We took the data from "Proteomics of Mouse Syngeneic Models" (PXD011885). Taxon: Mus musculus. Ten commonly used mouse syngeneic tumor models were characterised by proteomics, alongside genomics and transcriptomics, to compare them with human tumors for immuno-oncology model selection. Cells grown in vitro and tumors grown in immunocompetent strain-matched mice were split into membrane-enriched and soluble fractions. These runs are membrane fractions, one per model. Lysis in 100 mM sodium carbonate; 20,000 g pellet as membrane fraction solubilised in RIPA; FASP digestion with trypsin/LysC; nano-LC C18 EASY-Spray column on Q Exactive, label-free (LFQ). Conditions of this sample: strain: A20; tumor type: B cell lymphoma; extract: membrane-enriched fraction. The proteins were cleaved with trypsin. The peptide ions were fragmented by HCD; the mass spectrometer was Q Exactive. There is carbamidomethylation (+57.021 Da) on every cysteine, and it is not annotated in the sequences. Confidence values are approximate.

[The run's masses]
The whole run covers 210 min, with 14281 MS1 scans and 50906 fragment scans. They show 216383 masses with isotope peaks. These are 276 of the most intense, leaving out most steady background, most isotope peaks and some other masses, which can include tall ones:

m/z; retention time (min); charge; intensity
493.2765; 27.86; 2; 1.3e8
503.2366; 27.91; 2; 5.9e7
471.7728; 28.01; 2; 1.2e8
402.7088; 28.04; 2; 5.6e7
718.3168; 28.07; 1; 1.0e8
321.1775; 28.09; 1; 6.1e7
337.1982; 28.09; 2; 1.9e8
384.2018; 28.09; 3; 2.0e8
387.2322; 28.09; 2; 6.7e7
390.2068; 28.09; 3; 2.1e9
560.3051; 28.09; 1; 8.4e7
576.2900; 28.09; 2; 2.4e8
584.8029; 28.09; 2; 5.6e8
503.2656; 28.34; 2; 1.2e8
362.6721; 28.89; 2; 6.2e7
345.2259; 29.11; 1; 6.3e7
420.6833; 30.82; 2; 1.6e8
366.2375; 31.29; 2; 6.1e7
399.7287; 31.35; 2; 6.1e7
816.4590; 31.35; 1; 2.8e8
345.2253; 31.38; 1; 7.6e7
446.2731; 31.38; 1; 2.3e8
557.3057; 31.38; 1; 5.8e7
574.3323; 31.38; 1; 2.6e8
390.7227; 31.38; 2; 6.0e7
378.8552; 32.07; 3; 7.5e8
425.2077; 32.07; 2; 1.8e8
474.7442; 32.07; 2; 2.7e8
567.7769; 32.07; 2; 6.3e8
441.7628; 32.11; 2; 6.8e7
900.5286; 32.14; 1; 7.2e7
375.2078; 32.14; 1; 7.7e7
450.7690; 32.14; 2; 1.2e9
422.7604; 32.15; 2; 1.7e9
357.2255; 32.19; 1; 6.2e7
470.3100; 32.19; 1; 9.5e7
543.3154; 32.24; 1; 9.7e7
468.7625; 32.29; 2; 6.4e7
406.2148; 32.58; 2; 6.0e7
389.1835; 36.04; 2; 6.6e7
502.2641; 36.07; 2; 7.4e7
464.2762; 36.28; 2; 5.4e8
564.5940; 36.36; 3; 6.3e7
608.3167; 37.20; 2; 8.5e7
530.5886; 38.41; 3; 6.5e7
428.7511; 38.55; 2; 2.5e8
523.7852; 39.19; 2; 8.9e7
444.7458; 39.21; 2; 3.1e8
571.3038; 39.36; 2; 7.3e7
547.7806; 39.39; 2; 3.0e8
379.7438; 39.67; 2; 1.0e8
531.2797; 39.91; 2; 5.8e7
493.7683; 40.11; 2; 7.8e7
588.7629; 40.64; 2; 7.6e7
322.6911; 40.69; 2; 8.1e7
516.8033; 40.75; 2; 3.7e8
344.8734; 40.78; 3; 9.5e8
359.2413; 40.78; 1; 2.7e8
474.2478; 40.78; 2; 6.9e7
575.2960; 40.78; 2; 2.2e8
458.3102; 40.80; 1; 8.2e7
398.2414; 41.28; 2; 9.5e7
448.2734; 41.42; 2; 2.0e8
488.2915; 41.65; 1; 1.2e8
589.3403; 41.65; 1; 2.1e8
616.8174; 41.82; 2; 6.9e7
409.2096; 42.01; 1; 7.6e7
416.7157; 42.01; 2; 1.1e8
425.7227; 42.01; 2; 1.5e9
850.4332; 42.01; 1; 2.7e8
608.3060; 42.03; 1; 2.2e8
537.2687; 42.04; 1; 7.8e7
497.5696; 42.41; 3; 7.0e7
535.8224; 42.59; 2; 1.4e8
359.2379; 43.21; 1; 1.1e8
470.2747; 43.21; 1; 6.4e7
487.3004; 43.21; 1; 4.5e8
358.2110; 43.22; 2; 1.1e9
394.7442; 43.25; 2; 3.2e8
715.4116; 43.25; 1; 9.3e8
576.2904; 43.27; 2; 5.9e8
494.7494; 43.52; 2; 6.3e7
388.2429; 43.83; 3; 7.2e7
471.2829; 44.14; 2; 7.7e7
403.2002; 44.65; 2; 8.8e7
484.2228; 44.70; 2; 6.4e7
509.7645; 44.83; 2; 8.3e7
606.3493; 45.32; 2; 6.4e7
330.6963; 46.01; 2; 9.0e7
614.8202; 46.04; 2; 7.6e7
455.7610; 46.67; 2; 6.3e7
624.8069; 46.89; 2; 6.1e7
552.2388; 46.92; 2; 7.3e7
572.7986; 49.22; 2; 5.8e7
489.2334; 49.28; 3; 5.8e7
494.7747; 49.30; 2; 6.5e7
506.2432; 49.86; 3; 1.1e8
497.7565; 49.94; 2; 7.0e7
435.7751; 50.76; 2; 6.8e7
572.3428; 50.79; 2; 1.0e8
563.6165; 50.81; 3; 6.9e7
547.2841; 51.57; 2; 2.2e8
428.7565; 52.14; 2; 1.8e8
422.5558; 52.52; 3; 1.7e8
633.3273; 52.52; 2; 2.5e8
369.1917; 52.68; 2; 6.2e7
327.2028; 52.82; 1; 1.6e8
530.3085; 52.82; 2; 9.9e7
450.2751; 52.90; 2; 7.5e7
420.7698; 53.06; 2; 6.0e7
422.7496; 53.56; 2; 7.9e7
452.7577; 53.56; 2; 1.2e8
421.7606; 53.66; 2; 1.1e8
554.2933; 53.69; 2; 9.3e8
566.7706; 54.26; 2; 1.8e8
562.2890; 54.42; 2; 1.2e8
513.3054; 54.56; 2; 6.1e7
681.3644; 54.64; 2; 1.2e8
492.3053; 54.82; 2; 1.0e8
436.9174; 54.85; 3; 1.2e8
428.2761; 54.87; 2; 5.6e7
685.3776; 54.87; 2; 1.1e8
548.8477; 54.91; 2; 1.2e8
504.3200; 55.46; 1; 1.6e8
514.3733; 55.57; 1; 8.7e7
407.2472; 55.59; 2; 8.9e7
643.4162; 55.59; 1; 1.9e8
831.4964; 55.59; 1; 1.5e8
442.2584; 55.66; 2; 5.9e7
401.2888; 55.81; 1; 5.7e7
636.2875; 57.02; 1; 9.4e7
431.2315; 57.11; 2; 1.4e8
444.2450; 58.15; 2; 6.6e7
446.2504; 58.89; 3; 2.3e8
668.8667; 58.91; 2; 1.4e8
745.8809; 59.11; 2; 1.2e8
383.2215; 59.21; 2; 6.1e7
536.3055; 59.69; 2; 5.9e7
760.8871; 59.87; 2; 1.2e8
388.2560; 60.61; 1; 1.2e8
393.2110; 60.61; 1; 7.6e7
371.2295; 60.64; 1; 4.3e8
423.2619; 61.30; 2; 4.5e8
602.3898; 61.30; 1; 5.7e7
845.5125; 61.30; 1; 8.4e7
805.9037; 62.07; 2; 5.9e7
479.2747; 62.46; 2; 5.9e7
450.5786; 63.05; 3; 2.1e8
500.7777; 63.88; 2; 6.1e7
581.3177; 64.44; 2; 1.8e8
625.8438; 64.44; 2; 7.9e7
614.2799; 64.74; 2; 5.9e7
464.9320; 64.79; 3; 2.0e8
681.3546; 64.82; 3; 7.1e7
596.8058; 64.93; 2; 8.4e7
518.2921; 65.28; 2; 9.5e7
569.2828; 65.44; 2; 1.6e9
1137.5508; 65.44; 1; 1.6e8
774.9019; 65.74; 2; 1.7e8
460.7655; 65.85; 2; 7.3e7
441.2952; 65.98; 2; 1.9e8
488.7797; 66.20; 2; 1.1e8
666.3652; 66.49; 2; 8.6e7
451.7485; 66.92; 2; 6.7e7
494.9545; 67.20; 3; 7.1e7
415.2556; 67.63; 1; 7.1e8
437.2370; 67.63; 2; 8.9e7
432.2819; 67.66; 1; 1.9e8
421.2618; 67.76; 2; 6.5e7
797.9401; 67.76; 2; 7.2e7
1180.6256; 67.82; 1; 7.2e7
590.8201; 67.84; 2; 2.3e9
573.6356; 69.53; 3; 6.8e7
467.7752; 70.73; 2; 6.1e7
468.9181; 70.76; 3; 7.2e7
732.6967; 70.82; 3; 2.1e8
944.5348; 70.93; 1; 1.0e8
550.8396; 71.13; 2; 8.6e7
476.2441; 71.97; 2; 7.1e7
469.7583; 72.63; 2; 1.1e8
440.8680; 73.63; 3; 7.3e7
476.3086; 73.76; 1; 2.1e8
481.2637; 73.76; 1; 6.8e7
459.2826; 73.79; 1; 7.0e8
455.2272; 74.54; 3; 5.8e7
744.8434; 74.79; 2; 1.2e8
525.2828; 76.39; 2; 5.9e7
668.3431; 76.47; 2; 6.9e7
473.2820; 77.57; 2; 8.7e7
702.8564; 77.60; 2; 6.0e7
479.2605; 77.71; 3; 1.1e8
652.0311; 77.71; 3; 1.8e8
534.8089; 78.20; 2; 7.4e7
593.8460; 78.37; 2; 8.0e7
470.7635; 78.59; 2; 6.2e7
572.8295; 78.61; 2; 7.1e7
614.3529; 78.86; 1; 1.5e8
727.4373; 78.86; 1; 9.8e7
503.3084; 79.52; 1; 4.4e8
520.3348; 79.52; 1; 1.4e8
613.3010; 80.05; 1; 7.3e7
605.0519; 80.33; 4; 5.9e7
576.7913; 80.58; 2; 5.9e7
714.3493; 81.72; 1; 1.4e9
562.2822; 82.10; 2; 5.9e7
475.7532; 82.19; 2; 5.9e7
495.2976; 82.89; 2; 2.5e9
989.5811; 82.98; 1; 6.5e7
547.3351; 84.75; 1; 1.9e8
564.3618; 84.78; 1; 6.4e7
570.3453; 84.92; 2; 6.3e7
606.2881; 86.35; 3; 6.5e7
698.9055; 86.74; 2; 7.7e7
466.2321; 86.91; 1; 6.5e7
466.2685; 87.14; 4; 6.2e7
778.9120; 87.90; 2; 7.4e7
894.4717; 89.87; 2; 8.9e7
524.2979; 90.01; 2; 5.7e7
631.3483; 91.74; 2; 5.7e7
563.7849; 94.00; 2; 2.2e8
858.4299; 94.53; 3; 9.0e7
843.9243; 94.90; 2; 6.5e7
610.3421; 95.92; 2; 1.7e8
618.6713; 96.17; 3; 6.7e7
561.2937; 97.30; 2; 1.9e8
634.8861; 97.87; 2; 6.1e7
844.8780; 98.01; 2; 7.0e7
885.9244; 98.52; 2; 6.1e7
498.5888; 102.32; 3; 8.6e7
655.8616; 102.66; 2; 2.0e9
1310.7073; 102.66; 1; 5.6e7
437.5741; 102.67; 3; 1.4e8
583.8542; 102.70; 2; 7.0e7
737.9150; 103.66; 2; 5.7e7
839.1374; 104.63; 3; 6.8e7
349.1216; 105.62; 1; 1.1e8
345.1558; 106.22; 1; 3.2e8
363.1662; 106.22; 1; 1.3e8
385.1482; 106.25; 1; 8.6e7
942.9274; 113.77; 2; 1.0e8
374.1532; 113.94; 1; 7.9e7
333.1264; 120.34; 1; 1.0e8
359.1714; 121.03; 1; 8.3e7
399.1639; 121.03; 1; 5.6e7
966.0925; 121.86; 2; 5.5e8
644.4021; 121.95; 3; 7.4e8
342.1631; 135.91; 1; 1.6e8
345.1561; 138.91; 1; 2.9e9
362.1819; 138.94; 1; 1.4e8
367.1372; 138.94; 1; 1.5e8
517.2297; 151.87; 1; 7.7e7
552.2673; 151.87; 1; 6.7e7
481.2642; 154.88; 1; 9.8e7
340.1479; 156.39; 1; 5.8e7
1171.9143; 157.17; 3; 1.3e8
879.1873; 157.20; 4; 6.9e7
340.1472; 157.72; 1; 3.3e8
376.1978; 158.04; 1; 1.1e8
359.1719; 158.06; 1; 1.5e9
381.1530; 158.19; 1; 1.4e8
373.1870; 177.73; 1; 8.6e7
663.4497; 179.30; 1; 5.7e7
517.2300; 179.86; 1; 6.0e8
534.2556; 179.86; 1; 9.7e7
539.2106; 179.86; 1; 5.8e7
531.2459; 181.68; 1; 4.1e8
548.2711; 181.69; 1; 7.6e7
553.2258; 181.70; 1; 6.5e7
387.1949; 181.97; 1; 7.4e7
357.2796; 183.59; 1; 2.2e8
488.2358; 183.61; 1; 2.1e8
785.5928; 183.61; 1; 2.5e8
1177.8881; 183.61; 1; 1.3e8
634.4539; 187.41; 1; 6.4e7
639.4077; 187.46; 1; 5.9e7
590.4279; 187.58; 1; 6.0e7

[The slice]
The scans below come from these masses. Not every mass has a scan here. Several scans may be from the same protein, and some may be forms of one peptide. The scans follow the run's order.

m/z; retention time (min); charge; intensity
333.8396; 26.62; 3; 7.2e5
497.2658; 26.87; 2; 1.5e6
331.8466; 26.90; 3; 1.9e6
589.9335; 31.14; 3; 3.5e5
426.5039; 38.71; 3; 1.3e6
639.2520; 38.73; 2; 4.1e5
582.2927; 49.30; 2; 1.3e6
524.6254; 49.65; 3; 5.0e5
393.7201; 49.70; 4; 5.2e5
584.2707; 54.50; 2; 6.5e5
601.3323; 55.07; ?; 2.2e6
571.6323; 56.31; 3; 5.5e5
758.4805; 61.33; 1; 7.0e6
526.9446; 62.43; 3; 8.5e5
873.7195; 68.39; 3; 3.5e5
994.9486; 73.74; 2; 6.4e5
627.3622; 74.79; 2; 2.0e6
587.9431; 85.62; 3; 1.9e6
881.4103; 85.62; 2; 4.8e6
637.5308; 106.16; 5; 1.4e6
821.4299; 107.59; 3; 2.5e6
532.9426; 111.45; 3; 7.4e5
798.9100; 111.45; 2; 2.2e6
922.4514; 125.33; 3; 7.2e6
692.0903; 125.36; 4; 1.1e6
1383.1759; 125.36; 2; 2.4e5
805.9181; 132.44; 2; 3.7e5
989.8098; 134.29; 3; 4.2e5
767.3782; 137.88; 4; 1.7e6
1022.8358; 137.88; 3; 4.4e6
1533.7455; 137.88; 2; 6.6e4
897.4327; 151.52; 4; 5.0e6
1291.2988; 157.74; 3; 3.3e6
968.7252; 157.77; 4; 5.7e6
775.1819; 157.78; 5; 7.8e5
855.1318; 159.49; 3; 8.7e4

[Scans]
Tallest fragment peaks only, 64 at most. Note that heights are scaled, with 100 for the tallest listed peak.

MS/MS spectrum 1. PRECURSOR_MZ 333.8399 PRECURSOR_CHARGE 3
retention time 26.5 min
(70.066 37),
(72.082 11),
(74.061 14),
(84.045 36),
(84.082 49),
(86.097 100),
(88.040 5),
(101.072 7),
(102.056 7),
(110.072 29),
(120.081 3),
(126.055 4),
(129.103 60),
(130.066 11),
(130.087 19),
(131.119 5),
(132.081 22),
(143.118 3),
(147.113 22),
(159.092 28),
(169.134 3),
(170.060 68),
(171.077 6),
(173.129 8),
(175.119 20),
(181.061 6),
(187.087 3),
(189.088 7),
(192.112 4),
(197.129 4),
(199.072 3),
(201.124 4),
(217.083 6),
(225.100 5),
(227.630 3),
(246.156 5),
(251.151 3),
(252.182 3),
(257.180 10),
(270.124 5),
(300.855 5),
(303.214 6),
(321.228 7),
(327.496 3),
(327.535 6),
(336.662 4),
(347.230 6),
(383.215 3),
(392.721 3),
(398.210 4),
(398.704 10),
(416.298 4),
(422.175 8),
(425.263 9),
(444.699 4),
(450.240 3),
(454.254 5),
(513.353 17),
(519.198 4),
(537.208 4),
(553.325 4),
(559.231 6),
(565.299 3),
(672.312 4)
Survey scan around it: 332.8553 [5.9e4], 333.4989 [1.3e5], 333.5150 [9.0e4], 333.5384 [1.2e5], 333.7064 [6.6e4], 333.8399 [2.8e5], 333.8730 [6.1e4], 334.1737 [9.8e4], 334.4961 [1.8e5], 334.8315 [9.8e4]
Top hit: WQNSHSIK
Estimated confidence: 0.60
Also possible: none
Fragment assignments:
L/I immonium 86.097
y1-H2O 129.103
K-NH3 immonium 84.082
Q-NH3 immonium 84.045
H immonium 110.072
W immonium 159.092
y1 147.113
y1-NH3 130.087
y1++ 74.061
y7-NH3++ 398.704
Q immonium 101.072
y3 347.230
y7-H2O++ 398.210

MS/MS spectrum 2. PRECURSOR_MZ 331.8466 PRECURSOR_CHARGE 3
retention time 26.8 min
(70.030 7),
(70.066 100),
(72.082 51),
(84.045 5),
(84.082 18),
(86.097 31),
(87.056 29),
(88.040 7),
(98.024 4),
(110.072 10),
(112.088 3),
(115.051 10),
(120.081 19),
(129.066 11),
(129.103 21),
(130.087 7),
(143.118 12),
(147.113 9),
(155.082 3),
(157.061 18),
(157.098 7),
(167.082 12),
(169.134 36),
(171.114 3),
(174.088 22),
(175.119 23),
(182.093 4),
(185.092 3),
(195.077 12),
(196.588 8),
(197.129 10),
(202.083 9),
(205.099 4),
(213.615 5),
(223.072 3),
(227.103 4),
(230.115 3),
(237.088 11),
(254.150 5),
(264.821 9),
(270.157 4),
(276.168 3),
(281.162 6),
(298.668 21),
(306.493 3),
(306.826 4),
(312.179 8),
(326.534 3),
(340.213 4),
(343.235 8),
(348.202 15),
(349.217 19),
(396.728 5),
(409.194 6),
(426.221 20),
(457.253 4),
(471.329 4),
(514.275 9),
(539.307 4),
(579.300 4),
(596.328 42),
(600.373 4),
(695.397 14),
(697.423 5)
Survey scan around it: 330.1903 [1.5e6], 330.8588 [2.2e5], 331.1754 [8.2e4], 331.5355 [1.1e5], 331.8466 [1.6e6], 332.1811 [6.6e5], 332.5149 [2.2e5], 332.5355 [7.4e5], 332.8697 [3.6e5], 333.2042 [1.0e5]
Top hit: NSPVGINHR
Estimated confidence: 0.99
Also possible: none
Fragment assignments:
P immonium 70.066
V immonium 72.082
y5 596.328
int PV-CO 169.134
L/I immonium 86.097
a1 87.056
y1 175.119
a2 174.088
int VG-CO 129.103
y5++ 298.668
y3 426.221
y6++ 348.202
y6 695.397
int SP-H2O 167.082
int GI-CO 143.118
H immonium 110.072
int PV 197.129
b2 202.083
y7+++ 264.821
y2 312.179
int VG 157.098
y3-NH3 409.194
y7++ 396.728
y3++ 213.615
int PVG 254.150
y5-NH3 579.300
y4++ 270.157
y3-NH3++ 205.099
y4 539.307
int SP 185.092
int GI 171.114
R-NH3 immonium 112.088

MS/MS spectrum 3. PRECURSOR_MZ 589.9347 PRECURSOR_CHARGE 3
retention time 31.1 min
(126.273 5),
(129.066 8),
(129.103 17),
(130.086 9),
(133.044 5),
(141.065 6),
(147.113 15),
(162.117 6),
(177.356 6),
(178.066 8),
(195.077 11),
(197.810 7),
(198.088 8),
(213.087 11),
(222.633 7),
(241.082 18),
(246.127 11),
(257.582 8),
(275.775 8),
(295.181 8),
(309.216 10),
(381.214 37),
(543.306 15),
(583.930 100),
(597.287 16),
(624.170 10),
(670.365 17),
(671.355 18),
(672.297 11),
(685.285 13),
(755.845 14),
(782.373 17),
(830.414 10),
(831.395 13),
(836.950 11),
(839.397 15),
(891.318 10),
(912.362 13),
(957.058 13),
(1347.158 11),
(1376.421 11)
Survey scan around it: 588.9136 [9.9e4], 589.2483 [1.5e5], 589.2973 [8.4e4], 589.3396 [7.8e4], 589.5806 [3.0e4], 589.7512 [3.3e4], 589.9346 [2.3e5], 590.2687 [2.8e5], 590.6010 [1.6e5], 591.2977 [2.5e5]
Top hit: QEEERQEGGQSESFK
Estimated confidence: 0.99
Also possible: none
Fragment assignments:
prec-H2O+++ 583.930
y3 381.214
b2-NH3 241.082
y7 782.373
y1-H2O 129.103
y5 597.287
y8 839.397
y1 147.113
y13++ 755.845
b12-H2O++ 685.285
b7-NH3 912.362
b5 672.297
y1-NH3 130.086

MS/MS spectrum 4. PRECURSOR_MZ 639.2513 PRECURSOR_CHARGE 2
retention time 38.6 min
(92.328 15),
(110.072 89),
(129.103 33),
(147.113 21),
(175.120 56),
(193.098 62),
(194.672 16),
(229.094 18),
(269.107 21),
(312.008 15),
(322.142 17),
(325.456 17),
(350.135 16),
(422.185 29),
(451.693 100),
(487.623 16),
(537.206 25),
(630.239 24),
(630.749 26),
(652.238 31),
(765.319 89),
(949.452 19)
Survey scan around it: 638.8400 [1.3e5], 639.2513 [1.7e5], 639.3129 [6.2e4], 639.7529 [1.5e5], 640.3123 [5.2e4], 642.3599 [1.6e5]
Top hit: EDMHLDDCSR
Estimated confidence: 0.99
Also possible: none
Fragment assignments:
y7++ 451.693
H immonium 110.072
y6 765.319
y1 175.120
y5 652.238
y3 422.185
y4 537.206
prec-H2O++ 630.239
int MH 269.107

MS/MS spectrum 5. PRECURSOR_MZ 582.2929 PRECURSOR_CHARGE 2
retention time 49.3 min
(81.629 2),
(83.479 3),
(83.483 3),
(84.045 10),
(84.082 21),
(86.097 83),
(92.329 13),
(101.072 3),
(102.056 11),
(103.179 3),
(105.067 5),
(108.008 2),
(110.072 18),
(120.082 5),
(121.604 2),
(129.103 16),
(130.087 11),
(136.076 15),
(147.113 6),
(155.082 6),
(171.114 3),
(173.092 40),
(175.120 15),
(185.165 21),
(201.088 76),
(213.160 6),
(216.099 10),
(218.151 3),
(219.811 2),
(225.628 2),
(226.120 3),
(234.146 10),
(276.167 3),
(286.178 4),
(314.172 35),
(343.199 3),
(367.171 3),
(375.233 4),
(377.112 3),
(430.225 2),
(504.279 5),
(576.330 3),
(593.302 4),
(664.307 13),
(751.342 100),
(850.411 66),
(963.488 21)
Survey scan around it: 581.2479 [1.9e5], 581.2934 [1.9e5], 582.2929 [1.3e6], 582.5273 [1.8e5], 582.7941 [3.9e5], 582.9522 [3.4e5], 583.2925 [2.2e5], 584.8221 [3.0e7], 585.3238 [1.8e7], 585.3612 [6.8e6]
Top hit: AEIVSCEVTR
Estimated confidence: 0.99
Also possible: none
Fragment assignments:
y6 751.342
L/I immonium 86.097
b2 201.088
y7 850.411
a2 173.092
b3 314.172
int IV-CO 185.165
y8 963.488
y1 175.120
y5 664.307
E immonium 102.056
E-H2O immonium 84.045
int IV 213.160
y4 504.279
a3 286.178
y3 375.233
y2 276.167
int SCE 377.112
y6-H2O++ 367.171

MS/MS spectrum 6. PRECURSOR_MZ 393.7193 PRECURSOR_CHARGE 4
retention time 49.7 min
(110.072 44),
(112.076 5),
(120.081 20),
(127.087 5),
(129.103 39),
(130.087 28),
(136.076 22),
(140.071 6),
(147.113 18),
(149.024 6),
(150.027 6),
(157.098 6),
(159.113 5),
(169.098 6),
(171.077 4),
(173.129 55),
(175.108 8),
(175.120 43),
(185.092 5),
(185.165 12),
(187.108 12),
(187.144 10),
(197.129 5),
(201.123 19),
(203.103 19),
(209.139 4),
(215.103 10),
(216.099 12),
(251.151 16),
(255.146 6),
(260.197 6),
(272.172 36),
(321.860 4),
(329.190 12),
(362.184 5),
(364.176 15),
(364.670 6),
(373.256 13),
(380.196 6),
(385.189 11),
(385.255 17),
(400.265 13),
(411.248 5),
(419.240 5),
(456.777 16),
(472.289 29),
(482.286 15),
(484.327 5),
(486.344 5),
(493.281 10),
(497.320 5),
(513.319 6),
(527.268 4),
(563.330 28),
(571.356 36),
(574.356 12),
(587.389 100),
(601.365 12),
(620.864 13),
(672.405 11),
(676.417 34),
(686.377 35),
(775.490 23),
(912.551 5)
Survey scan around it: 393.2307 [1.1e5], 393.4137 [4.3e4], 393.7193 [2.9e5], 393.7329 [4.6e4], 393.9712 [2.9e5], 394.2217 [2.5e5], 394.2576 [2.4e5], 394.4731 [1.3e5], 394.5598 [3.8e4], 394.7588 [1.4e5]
Top hit: TTESQLHVLYKPR
Estimated confidence: 0.99
Also possible: none
Fragment assignments:
H immonium 110.072
y1 175.120
y2 272.172
y5 676.417
y4 563.330
y6 775.490
Y immonium 136.076
b2 203.103
y7++ 456.777
y3 400.265
y10++ 620.864
a2 175.108
y8++ 513.319
y2-NH3 255.146
y7 912.551
b2-H2O 185.092

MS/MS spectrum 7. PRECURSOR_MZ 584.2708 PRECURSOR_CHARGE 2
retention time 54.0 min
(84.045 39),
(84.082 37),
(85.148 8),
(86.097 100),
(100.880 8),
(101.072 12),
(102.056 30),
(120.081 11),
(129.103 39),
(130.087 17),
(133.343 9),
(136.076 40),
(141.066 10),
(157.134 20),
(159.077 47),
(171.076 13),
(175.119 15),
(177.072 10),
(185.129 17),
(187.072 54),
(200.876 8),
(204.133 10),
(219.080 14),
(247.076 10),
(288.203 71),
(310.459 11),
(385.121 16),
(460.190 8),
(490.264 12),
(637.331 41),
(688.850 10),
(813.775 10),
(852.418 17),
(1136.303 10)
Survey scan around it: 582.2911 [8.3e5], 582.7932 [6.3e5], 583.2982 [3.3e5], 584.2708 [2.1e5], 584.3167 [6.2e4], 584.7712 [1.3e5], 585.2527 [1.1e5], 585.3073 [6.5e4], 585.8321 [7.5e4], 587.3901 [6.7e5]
Top hit: GEESQFSDIR
Estimated confidence: 0.99
Also possible: none
Fragment assignments:
L/I immonium 86.097
y2 288.203
b2 187.072
a2 159.077
y5 637.331
E-H2O immonium 84.045
E immonium 102.056
y7 852.418
y1 175.119
y4 490.264
Q immonium 101.072
F immonium 120.081

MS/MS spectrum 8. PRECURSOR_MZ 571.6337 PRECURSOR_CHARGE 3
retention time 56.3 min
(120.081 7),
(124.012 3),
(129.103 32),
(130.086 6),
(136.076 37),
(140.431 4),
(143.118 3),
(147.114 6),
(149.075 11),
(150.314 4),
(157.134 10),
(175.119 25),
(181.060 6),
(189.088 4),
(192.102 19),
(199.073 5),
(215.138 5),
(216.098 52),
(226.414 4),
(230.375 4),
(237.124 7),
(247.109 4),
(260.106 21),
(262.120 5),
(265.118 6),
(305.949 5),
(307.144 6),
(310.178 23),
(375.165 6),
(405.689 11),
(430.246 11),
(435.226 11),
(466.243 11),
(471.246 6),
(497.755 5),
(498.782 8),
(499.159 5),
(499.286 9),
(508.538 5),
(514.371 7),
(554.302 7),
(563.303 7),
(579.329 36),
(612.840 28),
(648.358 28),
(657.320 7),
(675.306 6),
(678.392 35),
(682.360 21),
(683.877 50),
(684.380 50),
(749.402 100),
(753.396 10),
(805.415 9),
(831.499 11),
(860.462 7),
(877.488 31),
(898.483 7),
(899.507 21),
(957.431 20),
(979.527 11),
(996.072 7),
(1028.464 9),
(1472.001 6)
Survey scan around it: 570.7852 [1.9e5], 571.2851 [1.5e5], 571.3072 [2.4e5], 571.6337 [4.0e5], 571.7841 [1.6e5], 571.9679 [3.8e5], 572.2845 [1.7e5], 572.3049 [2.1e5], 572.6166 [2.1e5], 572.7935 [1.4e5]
Top hit: SQMAAVEPERTPLQR
Estimated confidence: 0.99
Also possible: none
Fragment assignments:
y13++ 749.402
b2 216.098
y12++ M+1 684.380
y12++ 683.877
y11++ 648.358
y10++ 612.840
y1 175.119
y7 899.507
y8-NH3 979.527
y8++ M+1 499.286
y8++ 498.782
y9++ 563.303
y9-H2O++ 554.302
b2-NH3 199.073

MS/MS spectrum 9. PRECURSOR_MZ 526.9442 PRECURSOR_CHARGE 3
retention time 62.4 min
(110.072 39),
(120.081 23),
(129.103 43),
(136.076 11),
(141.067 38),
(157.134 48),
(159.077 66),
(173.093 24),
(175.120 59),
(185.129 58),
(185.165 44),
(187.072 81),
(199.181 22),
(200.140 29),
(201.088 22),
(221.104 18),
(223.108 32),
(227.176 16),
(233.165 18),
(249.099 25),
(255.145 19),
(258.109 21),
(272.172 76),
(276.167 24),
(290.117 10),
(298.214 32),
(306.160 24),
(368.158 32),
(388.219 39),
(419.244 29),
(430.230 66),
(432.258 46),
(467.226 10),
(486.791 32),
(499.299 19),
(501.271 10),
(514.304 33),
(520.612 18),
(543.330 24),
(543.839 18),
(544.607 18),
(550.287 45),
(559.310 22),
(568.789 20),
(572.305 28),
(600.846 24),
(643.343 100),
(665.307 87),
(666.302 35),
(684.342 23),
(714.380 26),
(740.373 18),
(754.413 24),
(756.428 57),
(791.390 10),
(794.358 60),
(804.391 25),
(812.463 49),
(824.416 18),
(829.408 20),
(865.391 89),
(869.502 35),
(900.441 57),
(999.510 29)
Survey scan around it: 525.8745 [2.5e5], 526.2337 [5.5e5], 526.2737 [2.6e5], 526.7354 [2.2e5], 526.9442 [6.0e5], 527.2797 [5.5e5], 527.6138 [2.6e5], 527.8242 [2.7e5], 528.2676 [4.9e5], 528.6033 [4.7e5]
Top hit: VLTEHVADAELEPR
Estimated confidence: 0.99
Also possible: none
Fragment assignments:
y5 643.343
y2 272.172
y1 175.120
y8 900.441
a2 185.165
H immonium 110.072
y4 514.304
int TEH 368.158
y9 999.510
y6 714.380
int ADA 258.109
y10++ 568.789
y7 829.408
y2-NH3 255.145
y13++ 740.373
int TEHV 467.226
Probable second peptide in the scan: AIILAAAPGEK (2+), giving b2 185.129, b3 298.214, y4 430.230, y5 501.271, y6 572.305, y8 756.428

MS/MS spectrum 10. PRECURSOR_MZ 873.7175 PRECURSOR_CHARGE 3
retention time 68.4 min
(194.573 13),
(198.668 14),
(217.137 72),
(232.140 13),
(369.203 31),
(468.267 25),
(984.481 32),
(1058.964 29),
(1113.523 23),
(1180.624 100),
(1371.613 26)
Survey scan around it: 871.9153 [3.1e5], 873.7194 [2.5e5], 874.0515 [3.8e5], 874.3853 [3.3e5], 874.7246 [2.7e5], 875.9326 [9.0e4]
Top hit: IMEETSGIEEEEEEENTTAVHGR
Estimated confidence: 0.90
Also possible: none
Fragment assignments:
a2 217.137
y9 984.481
y3 369.203
y19++ 1058.964
y12 1371.613
y4 468.267
y10 1113.523
y2 232.140

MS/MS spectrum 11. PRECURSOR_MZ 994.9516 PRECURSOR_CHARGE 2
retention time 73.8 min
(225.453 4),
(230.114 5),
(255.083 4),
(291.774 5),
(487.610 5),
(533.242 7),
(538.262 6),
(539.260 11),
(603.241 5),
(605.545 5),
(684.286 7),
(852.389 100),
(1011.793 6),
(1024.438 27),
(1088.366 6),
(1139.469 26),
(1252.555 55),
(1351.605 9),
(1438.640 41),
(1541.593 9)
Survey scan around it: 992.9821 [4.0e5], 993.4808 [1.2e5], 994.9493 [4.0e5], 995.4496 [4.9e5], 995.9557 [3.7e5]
Top hit: GTQTYSVLDGDPSENYSR
Estimated confidence: 0.90
Also possible: none
Fragment assignments:
y7 852.389
y11 1252.555
y13 1438.640
y9 1024.438
y10 1139.469
y4 539.260
y12 1351.605
b5-H2O 533.242
int TQ 230.114

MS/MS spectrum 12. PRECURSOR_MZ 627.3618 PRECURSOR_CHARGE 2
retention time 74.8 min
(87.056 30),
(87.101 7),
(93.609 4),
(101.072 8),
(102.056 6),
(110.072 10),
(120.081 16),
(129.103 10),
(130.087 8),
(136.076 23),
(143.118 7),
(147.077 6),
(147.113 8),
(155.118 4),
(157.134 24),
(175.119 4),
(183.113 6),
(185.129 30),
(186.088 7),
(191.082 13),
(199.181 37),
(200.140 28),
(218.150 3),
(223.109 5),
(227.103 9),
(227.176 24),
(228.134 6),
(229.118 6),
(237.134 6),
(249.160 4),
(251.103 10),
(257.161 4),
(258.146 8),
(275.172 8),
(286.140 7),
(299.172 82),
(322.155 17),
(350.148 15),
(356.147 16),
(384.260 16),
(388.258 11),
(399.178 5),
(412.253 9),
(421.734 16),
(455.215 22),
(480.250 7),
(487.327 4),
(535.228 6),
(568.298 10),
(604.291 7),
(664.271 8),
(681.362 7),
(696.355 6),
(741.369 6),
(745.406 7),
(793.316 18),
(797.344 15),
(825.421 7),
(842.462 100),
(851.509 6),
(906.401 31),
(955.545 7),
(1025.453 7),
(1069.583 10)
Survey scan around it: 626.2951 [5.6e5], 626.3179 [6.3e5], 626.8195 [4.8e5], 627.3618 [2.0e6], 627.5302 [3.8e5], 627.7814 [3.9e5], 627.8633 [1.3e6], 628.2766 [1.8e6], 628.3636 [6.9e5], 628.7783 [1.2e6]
Top hit: LANLPEEVIQK
Estimated confidence: 0.99
Also possible: none
Fragment assignments:
y7 842.462
b3 299.172
b2 185.129
N immonium 87.056
a2 157.134
int PEEV 455.215
y7++ 421.734
a4 384.260
int PEE 356.147
y3 388.258
y9 1069.583
y1-H2O 129.103
int PEEVI 568.298
b4 412.253
Q immonium 101.072
y1 147.113
y2-NH3 258.146
y2 275.172
y1-NH3 130.087
y8 955.545
y6 745.406
int PEEVIQ 696.355
E immonium 102.056
y4 487.327
y2-H2O 257.161

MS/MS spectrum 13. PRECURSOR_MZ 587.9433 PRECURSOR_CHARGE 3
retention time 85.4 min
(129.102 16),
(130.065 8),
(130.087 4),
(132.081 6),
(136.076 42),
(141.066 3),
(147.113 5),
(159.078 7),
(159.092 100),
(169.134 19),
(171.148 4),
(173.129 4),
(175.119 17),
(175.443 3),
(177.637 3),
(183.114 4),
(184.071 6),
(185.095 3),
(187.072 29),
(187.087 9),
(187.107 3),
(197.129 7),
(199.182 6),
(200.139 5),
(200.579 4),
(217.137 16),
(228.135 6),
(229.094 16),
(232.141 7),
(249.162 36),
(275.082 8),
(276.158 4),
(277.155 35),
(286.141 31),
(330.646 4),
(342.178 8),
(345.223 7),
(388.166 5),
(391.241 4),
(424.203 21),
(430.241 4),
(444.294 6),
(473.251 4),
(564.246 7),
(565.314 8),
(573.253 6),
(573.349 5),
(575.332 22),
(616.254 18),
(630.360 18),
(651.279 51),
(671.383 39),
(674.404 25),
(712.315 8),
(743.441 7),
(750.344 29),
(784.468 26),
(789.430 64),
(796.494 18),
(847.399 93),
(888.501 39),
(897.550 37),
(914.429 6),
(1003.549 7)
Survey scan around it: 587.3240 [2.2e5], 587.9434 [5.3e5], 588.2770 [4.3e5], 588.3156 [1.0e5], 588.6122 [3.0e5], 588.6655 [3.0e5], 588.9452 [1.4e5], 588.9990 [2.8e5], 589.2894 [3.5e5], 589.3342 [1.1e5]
Top hit: NNINCLWPVSCQEK
Estimated confidence: 0.99
Also possible: none
Fragment assignments:
W immonium 159.092
y7 847.399
y5 651.279
y6 750.344
y7++ 424.203
b5 616.254
y1-H2O 129.102
b2 229.094
b3 342.178
b6-NH3 712.315
y4 564.246
int INC 388.166
y1 147.113
y1-NH3 130.087
y2 276.158

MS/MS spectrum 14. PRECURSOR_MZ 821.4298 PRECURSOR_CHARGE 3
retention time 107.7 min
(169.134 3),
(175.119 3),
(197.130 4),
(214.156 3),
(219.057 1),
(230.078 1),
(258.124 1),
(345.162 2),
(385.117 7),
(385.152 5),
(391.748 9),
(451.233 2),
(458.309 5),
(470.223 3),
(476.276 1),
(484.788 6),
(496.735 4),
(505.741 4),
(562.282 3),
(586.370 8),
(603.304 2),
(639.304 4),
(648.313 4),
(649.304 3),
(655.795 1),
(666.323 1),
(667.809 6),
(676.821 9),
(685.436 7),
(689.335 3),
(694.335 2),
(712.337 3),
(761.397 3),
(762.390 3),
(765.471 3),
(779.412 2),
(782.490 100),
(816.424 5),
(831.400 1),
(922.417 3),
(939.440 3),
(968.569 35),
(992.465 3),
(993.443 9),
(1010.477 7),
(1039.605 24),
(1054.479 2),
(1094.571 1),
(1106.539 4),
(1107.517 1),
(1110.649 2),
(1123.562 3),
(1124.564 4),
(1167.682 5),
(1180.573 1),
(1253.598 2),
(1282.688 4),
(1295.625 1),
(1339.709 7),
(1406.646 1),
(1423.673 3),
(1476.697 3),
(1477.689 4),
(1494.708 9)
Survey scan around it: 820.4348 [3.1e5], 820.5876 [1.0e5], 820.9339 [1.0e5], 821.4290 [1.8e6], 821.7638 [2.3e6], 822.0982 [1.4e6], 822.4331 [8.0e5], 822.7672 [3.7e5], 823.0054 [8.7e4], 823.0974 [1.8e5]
Top hit: QIEGHTICALGDGAAWPVQGLIR
Estimated confidence: 0.99
Also possible: none
Fragment assignments:
y7 782.490
y8 968.569
y9 1039.605
b9-NH3 993.443
y7++ 391.748
b13++ 676.821
b15 1494.708
y5 586.370
b9 1010.477
y6 685.436
y13 1339.709
b13-H2O++ 667.809
y8++ 484.788
y11 1167.682
y4 458.309
b10-NH3 1106.539
b9++ 505.741
b12++ 648.313
b10 M+1 1124.564
b9-H2O++ 496.735
y12 1282.688
b12-H2O++ 639.304
b15-NH3 1477.689
int PV 197.130
a2 214.156
b8-NH3 922.417
b6-NH3 649.304
int PV-CO 169.134
b7-NH3 762.390
y7-NH3 765.471
b14 1423.673
b10 1123.562
y1 175.119
b14++ 712.337
b9-H2O 992.465
b8 939.440
b7-H2O 761.397
b15-H2O 1476.697
b8++ 470.223
b10++ 562.282
int ICA 345.162
b7 779.412
y10 1110.649
b11 1180.573
y8-NH3++ 476.276
b6 666.323
b14-NH3 1406.646
int AW 258.124
int GDG 230.078
b12 1295.625

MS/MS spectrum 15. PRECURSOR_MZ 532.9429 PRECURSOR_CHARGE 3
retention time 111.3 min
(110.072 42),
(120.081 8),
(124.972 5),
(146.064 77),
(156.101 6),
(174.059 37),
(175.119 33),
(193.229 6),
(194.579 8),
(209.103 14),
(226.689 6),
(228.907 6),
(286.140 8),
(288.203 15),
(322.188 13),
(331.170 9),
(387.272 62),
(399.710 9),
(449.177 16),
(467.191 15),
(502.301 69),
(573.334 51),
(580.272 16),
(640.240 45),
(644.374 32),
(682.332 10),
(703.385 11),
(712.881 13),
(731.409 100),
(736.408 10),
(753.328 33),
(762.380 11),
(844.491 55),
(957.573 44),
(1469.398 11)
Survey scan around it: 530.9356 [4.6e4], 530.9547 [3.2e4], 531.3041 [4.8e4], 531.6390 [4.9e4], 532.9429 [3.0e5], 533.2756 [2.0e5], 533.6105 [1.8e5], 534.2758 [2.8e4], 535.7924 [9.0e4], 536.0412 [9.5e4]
Top hit: (+42.01)-MEEAHLLSAADVLR
Estimated confidence: 0.99
Also possible: none
Fragment assignments:
y7 731.409
a1 146.064
y4 502.301
y3 387.272
y8 844.491
y5 573.334
b5 640.240
y9 957.573
H immonium 110.072
b1 174.059
b6 753.328
y1 175.119
y6 644.374
int EEAH 467.191
y2 288.203
int AH 209.103
int AHL 322.188
int ADV 286.140

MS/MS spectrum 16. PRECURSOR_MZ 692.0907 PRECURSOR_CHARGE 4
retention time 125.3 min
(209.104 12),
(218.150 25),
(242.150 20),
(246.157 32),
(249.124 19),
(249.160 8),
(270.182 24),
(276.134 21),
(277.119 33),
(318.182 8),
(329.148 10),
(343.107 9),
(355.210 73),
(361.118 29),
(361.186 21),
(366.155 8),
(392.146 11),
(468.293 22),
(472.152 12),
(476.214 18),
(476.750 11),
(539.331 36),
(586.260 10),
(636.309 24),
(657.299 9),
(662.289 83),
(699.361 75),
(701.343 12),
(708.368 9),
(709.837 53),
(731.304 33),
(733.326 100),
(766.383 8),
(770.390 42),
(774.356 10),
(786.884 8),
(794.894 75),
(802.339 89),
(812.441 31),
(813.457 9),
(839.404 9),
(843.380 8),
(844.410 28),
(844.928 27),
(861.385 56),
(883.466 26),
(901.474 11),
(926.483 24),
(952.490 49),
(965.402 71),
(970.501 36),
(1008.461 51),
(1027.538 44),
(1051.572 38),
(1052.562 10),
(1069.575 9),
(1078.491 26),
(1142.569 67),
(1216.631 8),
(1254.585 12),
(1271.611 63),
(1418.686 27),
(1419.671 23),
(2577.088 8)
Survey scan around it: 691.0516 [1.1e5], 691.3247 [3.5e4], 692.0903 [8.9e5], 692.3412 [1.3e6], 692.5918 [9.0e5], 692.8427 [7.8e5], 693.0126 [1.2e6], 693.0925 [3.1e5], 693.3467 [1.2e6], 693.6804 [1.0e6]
Top hit: LQEACEAYLVGLFEDTNLCAIHAK
Estimated confidence: 0.99
Also possible: none
Fragment assignments:
b7 802.339
y6 699.361
y14++ 794.894
y3 355.210
b8 965.402
y10 1142.569
y11 1271.611
y12++ 709.837
y9 1027.538
y5 539.331
int FE 277.119
b6 731.304
y7 812.441
int EAC 361.118
y12 1418.686
b9 1078.491
y2 218.150
y11++ 636.309
y8 926.483
int LVG 270.182
y4 468.293
b2 242.150
int FE-CO 249.124
int HA 209.104
y11-NH3 1254.585
int FED 392.146
int QEA 329.148
int EAC-H2O 343.107
y13++ 766.383
int GLF 318.182

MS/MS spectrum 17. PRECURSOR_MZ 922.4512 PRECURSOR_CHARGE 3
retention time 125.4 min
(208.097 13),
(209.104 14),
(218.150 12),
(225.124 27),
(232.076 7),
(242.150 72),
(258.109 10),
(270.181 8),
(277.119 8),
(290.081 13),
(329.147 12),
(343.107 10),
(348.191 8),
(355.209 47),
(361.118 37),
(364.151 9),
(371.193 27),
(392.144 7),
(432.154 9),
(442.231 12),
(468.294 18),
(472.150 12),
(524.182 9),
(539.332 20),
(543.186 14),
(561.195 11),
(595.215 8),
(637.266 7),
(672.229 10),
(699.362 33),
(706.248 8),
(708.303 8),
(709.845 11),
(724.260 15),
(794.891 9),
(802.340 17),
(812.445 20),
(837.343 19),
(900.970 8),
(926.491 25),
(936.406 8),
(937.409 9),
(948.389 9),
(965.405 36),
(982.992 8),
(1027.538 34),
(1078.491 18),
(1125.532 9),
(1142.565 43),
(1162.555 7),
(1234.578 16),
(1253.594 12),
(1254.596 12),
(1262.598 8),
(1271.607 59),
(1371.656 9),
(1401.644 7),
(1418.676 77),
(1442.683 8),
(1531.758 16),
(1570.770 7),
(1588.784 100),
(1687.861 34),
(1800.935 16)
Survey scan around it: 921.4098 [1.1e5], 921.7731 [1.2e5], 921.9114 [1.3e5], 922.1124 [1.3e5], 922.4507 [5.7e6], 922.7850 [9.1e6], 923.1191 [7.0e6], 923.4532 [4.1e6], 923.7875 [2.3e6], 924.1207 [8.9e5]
The same neutral mass as scan 16, at another charge and at about the same time. Recurring here: that scan's y7, y8, y9, y10, y11, y12, y12++ and y14++.
Top hit: LQEACEAYLVGLFEDTNLCAIHAK
Estimated confidence: 0.99
Also possible: none
Fragment assignments:
y14 1588.784
y12 1418.676
b2 242.150
y11 1271.607
y3 355.209
y10 1142.565
int EAC 361.118
b8 965.405
y15 1687.861
y9 1027.538
y6 699.362
b3 371.193
b2-NH3 225.124
y8 926.491
y5 539.332
y7 812.445
b9 1078.491
y4 468.294
b7 802.340
y16 1800.935
b11 1234.578
y13 1531.758
int HA 209.104
int CE 290.081
b4 442.231
y11-H2O M+1 1254.596
y11-H2O 1253.594
y2 218.150
int QEA 329.147
y12++ 709.845
int QE 258.109
int EAC-H2O 343.107
int EAY 364.151
int ACEA 432.154
int CEAY 524.182
y10-NH3 1125.532
a8 937.409
y14++ 794.891
int FE 277.119
int LVG 270.181
y16++ 900.970
y22++ 1262.598
int AYL 348.191
int AC 232.076
y12-NH3 1401.644
y14-H2O 1570.770
int FED 392.144
y20++ 1162.555

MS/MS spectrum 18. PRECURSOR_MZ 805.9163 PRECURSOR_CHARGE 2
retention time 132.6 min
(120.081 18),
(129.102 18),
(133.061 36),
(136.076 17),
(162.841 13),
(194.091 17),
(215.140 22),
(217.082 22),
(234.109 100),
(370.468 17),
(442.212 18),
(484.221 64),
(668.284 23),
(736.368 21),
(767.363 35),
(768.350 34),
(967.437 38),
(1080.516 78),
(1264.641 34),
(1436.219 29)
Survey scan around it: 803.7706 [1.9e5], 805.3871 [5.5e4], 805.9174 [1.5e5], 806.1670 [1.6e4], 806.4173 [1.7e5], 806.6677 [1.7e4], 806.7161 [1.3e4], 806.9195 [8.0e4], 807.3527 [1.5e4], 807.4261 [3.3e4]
Top hit: EHMGNVVEALIALTN
Estimated confidence: 0.99
Also possible: none
Fragment assignments:
y2 234.109
b10 1080.516
b9++ 484.221
b9 967.437
y1 133.061
b7 767.363
b12 1264.641
b6 668.284
int LT 215.140
y2-NH3 217.082

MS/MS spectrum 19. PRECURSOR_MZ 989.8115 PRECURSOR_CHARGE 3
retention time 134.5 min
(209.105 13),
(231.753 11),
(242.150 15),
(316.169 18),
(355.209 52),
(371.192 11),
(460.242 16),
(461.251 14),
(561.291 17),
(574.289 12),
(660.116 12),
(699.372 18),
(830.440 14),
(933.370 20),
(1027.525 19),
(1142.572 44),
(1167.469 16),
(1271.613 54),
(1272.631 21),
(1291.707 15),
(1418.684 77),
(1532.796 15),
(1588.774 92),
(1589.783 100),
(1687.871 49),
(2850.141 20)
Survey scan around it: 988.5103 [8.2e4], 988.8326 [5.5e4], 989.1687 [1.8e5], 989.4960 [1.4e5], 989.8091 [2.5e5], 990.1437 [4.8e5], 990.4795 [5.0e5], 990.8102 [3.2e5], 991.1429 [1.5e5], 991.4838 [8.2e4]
Against scan 16, the neutral mass is about 202.08 Da heavier. The peaks in common include scan 16's y3, y6, y9, y10, y11 and y12. Shifted by that mass: scan 16's b6 to 933.370 (b8 here), b8 to 1167.469 (b10 here).
Top hit: MALQEACEAYLVGLFEDTNLCAIHAK
Estimated confidence: 0.90
Also possible: none
Fragment assignments:
y14 M+1 1589.783
y14 1588.774
y12 1418.684
y11 1271.613
y3 355.209
y15 1687.871
y10 1142.572
b8 933.370
y9 1027.525
y6 699.372
b3 316.169
b10 1167.469
int LQ 242.150
int HA 209.105
int LQE 371.192

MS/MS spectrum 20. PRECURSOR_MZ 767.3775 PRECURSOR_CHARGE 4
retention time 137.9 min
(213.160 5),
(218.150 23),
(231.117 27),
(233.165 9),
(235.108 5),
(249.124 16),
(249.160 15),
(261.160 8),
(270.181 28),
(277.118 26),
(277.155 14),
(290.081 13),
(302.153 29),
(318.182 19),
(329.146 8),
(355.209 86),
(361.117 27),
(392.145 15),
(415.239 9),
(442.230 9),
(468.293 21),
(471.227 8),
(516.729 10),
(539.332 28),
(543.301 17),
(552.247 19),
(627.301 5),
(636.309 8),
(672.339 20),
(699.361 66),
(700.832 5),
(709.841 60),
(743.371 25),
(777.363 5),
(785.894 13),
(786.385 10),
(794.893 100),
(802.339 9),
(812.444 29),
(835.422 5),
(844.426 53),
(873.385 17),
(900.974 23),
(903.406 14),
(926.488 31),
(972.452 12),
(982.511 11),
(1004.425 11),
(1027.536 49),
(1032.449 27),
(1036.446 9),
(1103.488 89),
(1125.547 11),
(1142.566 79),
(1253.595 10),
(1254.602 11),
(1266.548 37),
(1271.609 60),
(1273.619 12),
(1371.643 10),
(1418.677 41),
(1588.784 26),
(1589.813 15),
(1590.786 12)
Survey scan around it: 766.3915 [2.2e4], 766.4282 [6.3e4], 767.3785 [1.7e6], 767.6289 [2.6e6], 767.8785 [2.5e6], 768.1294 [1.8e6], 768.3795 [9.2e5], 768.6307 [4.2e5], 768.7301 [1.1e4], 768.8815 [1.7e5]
Compared with scan 19, the neutral mass is about 99.07 Da heavier. The peaks in common include scan 19's y3, y6, y9, y10, y11, y12 and y14. Moved by the same mass: that scan's b3 to 415.239 (b4 here), b8 to 1032.449 (b9 here), b10 to 1266.548 (b11 here).
Top hit: VMALQEACEAYLVGLFEDTNLCAIHAK
Estimated confidence: 0.99
Also possible: none
Fragment assignments:
y14++ 794.893
b10 1103.488
y3 355.209
y10 1142.566
y6 699.361
y12++ 709.841
y11 1271.609
y15++ 844.426
y9 1027.536
y12 1418.677
b11 1266.548
y8 926.488
b3 302.153
y7 812.444
int LVG 270.181
y5 539.332
b9 1032.449
b2 231.117
int EAC 361.117
int FE 277.118
y14 1588.784
b7 743.371
y2 218.150
y16++ 900.974
y4 468.293
b6 672.339
int GLF 318.182
b5 543.301
int FE-CO 249.124
int YL-CO 249.160
int FED 392.145
b8 903.406
int YL 277.155
int CE 290.081
y14-H2O++ 785.894
y10-NH3 1125.547
y17++ 982.511
y11-H2O M+1 1254.602
y11-H2O 1253.595
y14-NH3++ 786.385
int ALQE 442.230
b4 415.239
int LF-CO 233.165
int QEA 329.146
y11++ 636.309
int LF 261.160
y12-H2O++ 700.832
int LV 213.160
int AY 235.108
y11-H2O++ 627.301
y15-H2O++ 835.422

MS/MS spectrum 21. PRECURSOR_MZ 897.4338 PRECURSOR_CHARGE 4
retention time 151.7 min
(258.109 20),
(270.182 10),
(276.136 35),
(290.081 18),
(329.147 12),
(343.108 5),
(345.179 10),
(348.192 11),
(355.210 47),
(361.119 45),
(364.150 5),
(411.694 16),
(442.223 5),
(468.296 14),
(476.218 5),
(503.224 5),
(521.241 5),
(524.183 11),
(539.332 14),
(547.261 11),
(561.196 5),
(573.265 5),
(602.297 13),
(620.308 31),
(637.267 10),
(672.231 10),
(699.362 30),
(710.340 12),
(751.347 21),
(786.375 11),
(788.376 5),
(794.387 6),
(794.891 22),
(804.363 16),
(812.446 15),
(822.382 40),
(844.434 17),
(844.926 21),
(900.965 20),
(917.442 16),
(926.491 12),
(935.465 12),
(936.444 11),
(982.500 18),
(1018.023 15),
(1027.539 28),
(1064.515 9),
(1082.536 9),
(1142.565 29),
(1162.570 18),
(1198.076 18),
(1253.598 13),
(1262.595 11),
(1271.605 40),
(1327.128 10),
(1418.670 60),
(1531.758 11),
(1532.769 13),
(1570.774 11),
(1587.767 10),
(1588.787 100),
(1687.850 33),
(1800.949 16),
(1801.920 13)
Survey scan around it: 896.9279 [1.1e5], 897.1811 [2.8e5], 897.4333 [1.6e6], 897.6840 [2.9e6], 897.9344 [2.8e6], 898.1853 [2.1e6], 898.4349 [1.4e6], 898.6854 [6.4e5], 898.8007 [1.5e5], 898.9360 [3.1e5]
Compared with scan 20, this peptide measures about 520.23 Da heavier. The peaks in common include that scan's y10, y11, y12, y14, y14++, y15++, y16++ and y17++. Shifted by that mass: that scan's b2 to 751.347 (b7 here), b3 to 822.382 (b8 here), b4 to 935.465 (b9 here).
Top hit: FQSSAVMALQEACEAYLVGLFEDTNLCAIHAK
Estimated confidence: 0.99
Also possible: none
Fragment assignments:
y14 1588.787
y12 1418.670
y3 355.210
int EAC 361.119
b8 822.382
y11 1271.605
b2 276.136
y15 1687.850
b6 620.308
y6 699.362
y10 1142.565
y9 1027.539
y14++ 794.891
b7 751.347
int QE 258.109
y16++ 900.965
int CE 290.081
y17++ 982.500
y20++ 1162.570
y21++ 1198.076
y15++ 844.434
b8-H2O 804.363
b9-H2O 917.442
y16 1800.949
y7 812.446
y18++ 1018.023
y4 468.296
y5 539.332
y13 M+1 1532.769
y11-H2O 1253.598
b6-H2O 602.297
b9 935.465
y8 926.491
int QEA 329.147
y13 1531.758
y22++ 1262.595
int AYL 348.192
int CEAY 524.183
y14-H2O 1570.774
y14-NH3++ 786.375
int LVG 270.182
int SSAV 345.179
y19++ 1082.536
a8 794.387
b5 521.241
b5-H2O 503.224
int EAC-H2O 343.108
int EAY 364.150

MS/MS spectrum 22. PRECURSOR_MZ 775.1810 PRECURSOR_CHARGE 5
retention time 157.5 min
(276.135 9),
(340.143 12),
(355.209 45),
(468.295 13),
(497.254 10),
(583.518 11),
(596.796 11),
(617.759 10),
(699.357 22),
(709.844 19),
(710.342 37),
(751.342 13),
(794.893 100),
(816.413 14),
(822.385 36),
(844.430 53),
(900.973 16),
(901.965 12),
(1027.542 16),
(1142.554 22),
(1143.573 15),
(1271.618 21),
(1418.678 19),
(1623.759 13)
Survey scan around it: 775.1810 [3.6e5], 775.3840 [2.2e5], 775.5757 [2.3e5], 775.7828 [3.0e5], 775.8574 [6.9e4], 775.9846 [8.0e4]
Compared with scan 21, the neutral mass is about 285.16 Da heavier. The peaks in common include that scan's y6, y9, y10, y11, y12, y14++, y15++ and y16++.
Top hit: LRFQSSAVM(+15.99)ALQEACEAYLVGLFEDTNLCAIHAK
Estimated confidence: 0.90
Also possible: none
Fragment assignments:
y14++ 794.893
y15++ 844.430
y3 355.209
y10 1142.554
y6 699.357
y11 1271.618
y12++ 709.844
y12 1418.678
y9 1027.542
y16++ 900.973
y4 468.295
int FQ 276.135

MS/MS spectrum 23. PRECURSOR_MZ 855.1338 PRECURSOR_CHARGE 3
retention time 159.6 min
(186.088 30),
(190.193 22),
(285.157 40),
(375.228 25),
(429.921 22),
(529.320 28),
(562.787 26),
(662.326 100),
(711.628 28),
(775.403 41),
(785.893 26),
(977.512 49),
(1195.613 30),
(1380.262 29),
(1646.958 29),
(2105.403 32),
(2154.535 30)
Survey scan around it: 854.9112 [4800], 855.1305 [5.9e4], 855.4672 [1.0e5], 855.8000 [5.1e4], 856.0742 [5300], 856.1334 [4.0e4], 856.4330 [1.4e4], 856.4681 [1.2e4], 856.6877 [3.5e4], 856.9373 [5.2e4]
Top hit: GQVIGFISQEPVLFATTIMENIR
Estimated confidence: 0.90
Also possible: none
Fragment assignments:
y5 662.326
y8 977.512
y6 775.403
b3 285.157
b2 186.088
y10 1195.613

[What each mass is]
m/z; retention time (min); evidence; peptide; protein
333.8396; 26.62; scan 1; WQNSHSIK (uncertain); Ube2v1, if the peptide is right
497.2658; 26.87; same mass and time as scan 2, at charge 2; NSPVGINHR; Timm17a
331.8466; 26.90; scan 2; NSPVGINHR; Timm17a
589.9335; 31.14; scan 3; QEEERQEGGQSESFK; Ddx46
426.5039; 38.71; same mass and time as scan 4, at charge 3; EDMHLDDCSR; Atp2a3
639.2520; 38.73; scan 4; EDMHLDDCSR; Atp2a3
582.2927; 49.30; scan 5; AEIVSCEVTR; Tcam1
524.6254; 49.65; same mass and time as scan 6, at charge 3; TTESQLHVLYKPR; Tcam1
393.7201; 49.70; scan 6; TTESQLHVLYKPR; Tcam1
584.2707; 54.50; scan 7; GEESQFSDIR; Tcam1
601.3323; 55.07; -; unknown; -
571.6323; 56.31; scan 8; SQMAAVEPERTPLQR; Atp2a3
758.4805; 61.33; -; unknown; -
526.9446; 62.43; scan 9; VLTEHVADAELEPR; Dnph1
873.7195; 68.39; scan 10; IMEETSGIEEEEEEENTTAVHGR; Baz2a
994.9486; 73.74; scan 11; GTQTYSVLDGDPSENYSR; Msh6
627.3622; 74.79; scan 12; LANLPEEVIQK; Msh6
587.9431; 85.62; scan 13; NNINCLWPVSCQEK; Ly6e
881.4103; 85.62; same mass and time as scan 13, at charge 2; NNINCLWPVSCQEK; Ly6e
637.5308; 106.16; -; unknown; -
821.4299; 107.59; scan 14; QIEGHTICALGDGAAWPVQGLIR; Ndufv1
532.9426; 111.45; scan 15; (+42.01)-MEEAHLLSAADVLR; Atp2a3
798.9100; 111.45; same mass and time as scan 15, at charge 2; (+42.01)-MEEAHLLSAADVLR; Atp2a3
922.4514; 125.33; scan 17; LQEACEAYLVGLFEDTNLCAIHAK; H3c1
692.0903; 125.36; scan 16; LQEACEAYLVGLFEDTNLCAIHAK; H3c1
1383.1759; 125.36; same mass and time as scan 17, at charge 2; LQEACEAYLVGLFEDTNLCAIHAK; H3c1
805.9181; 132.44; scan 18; EHMGNVVEALIALTN; Hypk
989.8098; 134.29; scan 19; MALQEACEAYLVGLFEDTNLCAIHAK; H3c1
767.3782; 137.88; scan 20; VMALQEACEAYLVGLFEDTNLCAIHAK; H3c1
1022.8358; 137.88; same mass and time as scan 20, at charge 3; VMALQEACEAYLVGLFEDTNLCAIHAK; H3c1
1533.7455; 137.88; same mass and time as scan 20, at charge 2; VMALQEACEAYLVGLFEDTNLCAIHAK; H3c1
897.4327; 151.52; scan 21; FQSSAVMALQEACEAYLVGLFEDTNLCAIHAK; H3c1
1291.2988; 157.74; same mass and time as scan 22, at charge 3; LRFQSSAVM(+15.99)ALQEACEAYLVGLFEDTNLCAIHAK; H3c1
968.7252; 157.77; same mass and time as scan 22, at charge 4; LRFQSSAVM(+15.99)ALQEACEAYLVGLFEDTNLCAIHAK; H3c1
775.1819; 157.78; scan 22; LRFQSSAVM(+15.99)ALQEACEAYLVGLFEDTNLCAIHAK; H3c1
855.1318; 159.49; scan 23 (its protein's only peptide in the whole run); GQVIGFISQEPVLFATTIMENIR; Abcb8 (rests on one peptide)

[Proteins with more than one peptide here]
- Scans 4, 8 and 15: 3 peptides of Sarcoplasmic/endoplasmic reticulum calcium ATPase 3 (Atp2a3, Q64518). These scans cover residues 1-14, 237-251 and 574-583 of its 999 residues.
- Scans 5, 6 and 7: 3 peptides of Intercellular adhesion molecule 1 (Tcam1, Q99NB3). These scans cover residues 233-242, 389-401 and 530-539 of its 548 residues.
- Scans 11 and 12: 2 peptides of DNA mismatch repair protein Msh6 (Msh6, P54276). These scans cover residues 519-536 and 1303-1313 of its 1358 residues.
- Scans 16, 17, 19, 20, 21 and 22: 5 peptides of Histone H3.1 (H3c1, P68433). These scans cover residues 83-116 of its 136 residues.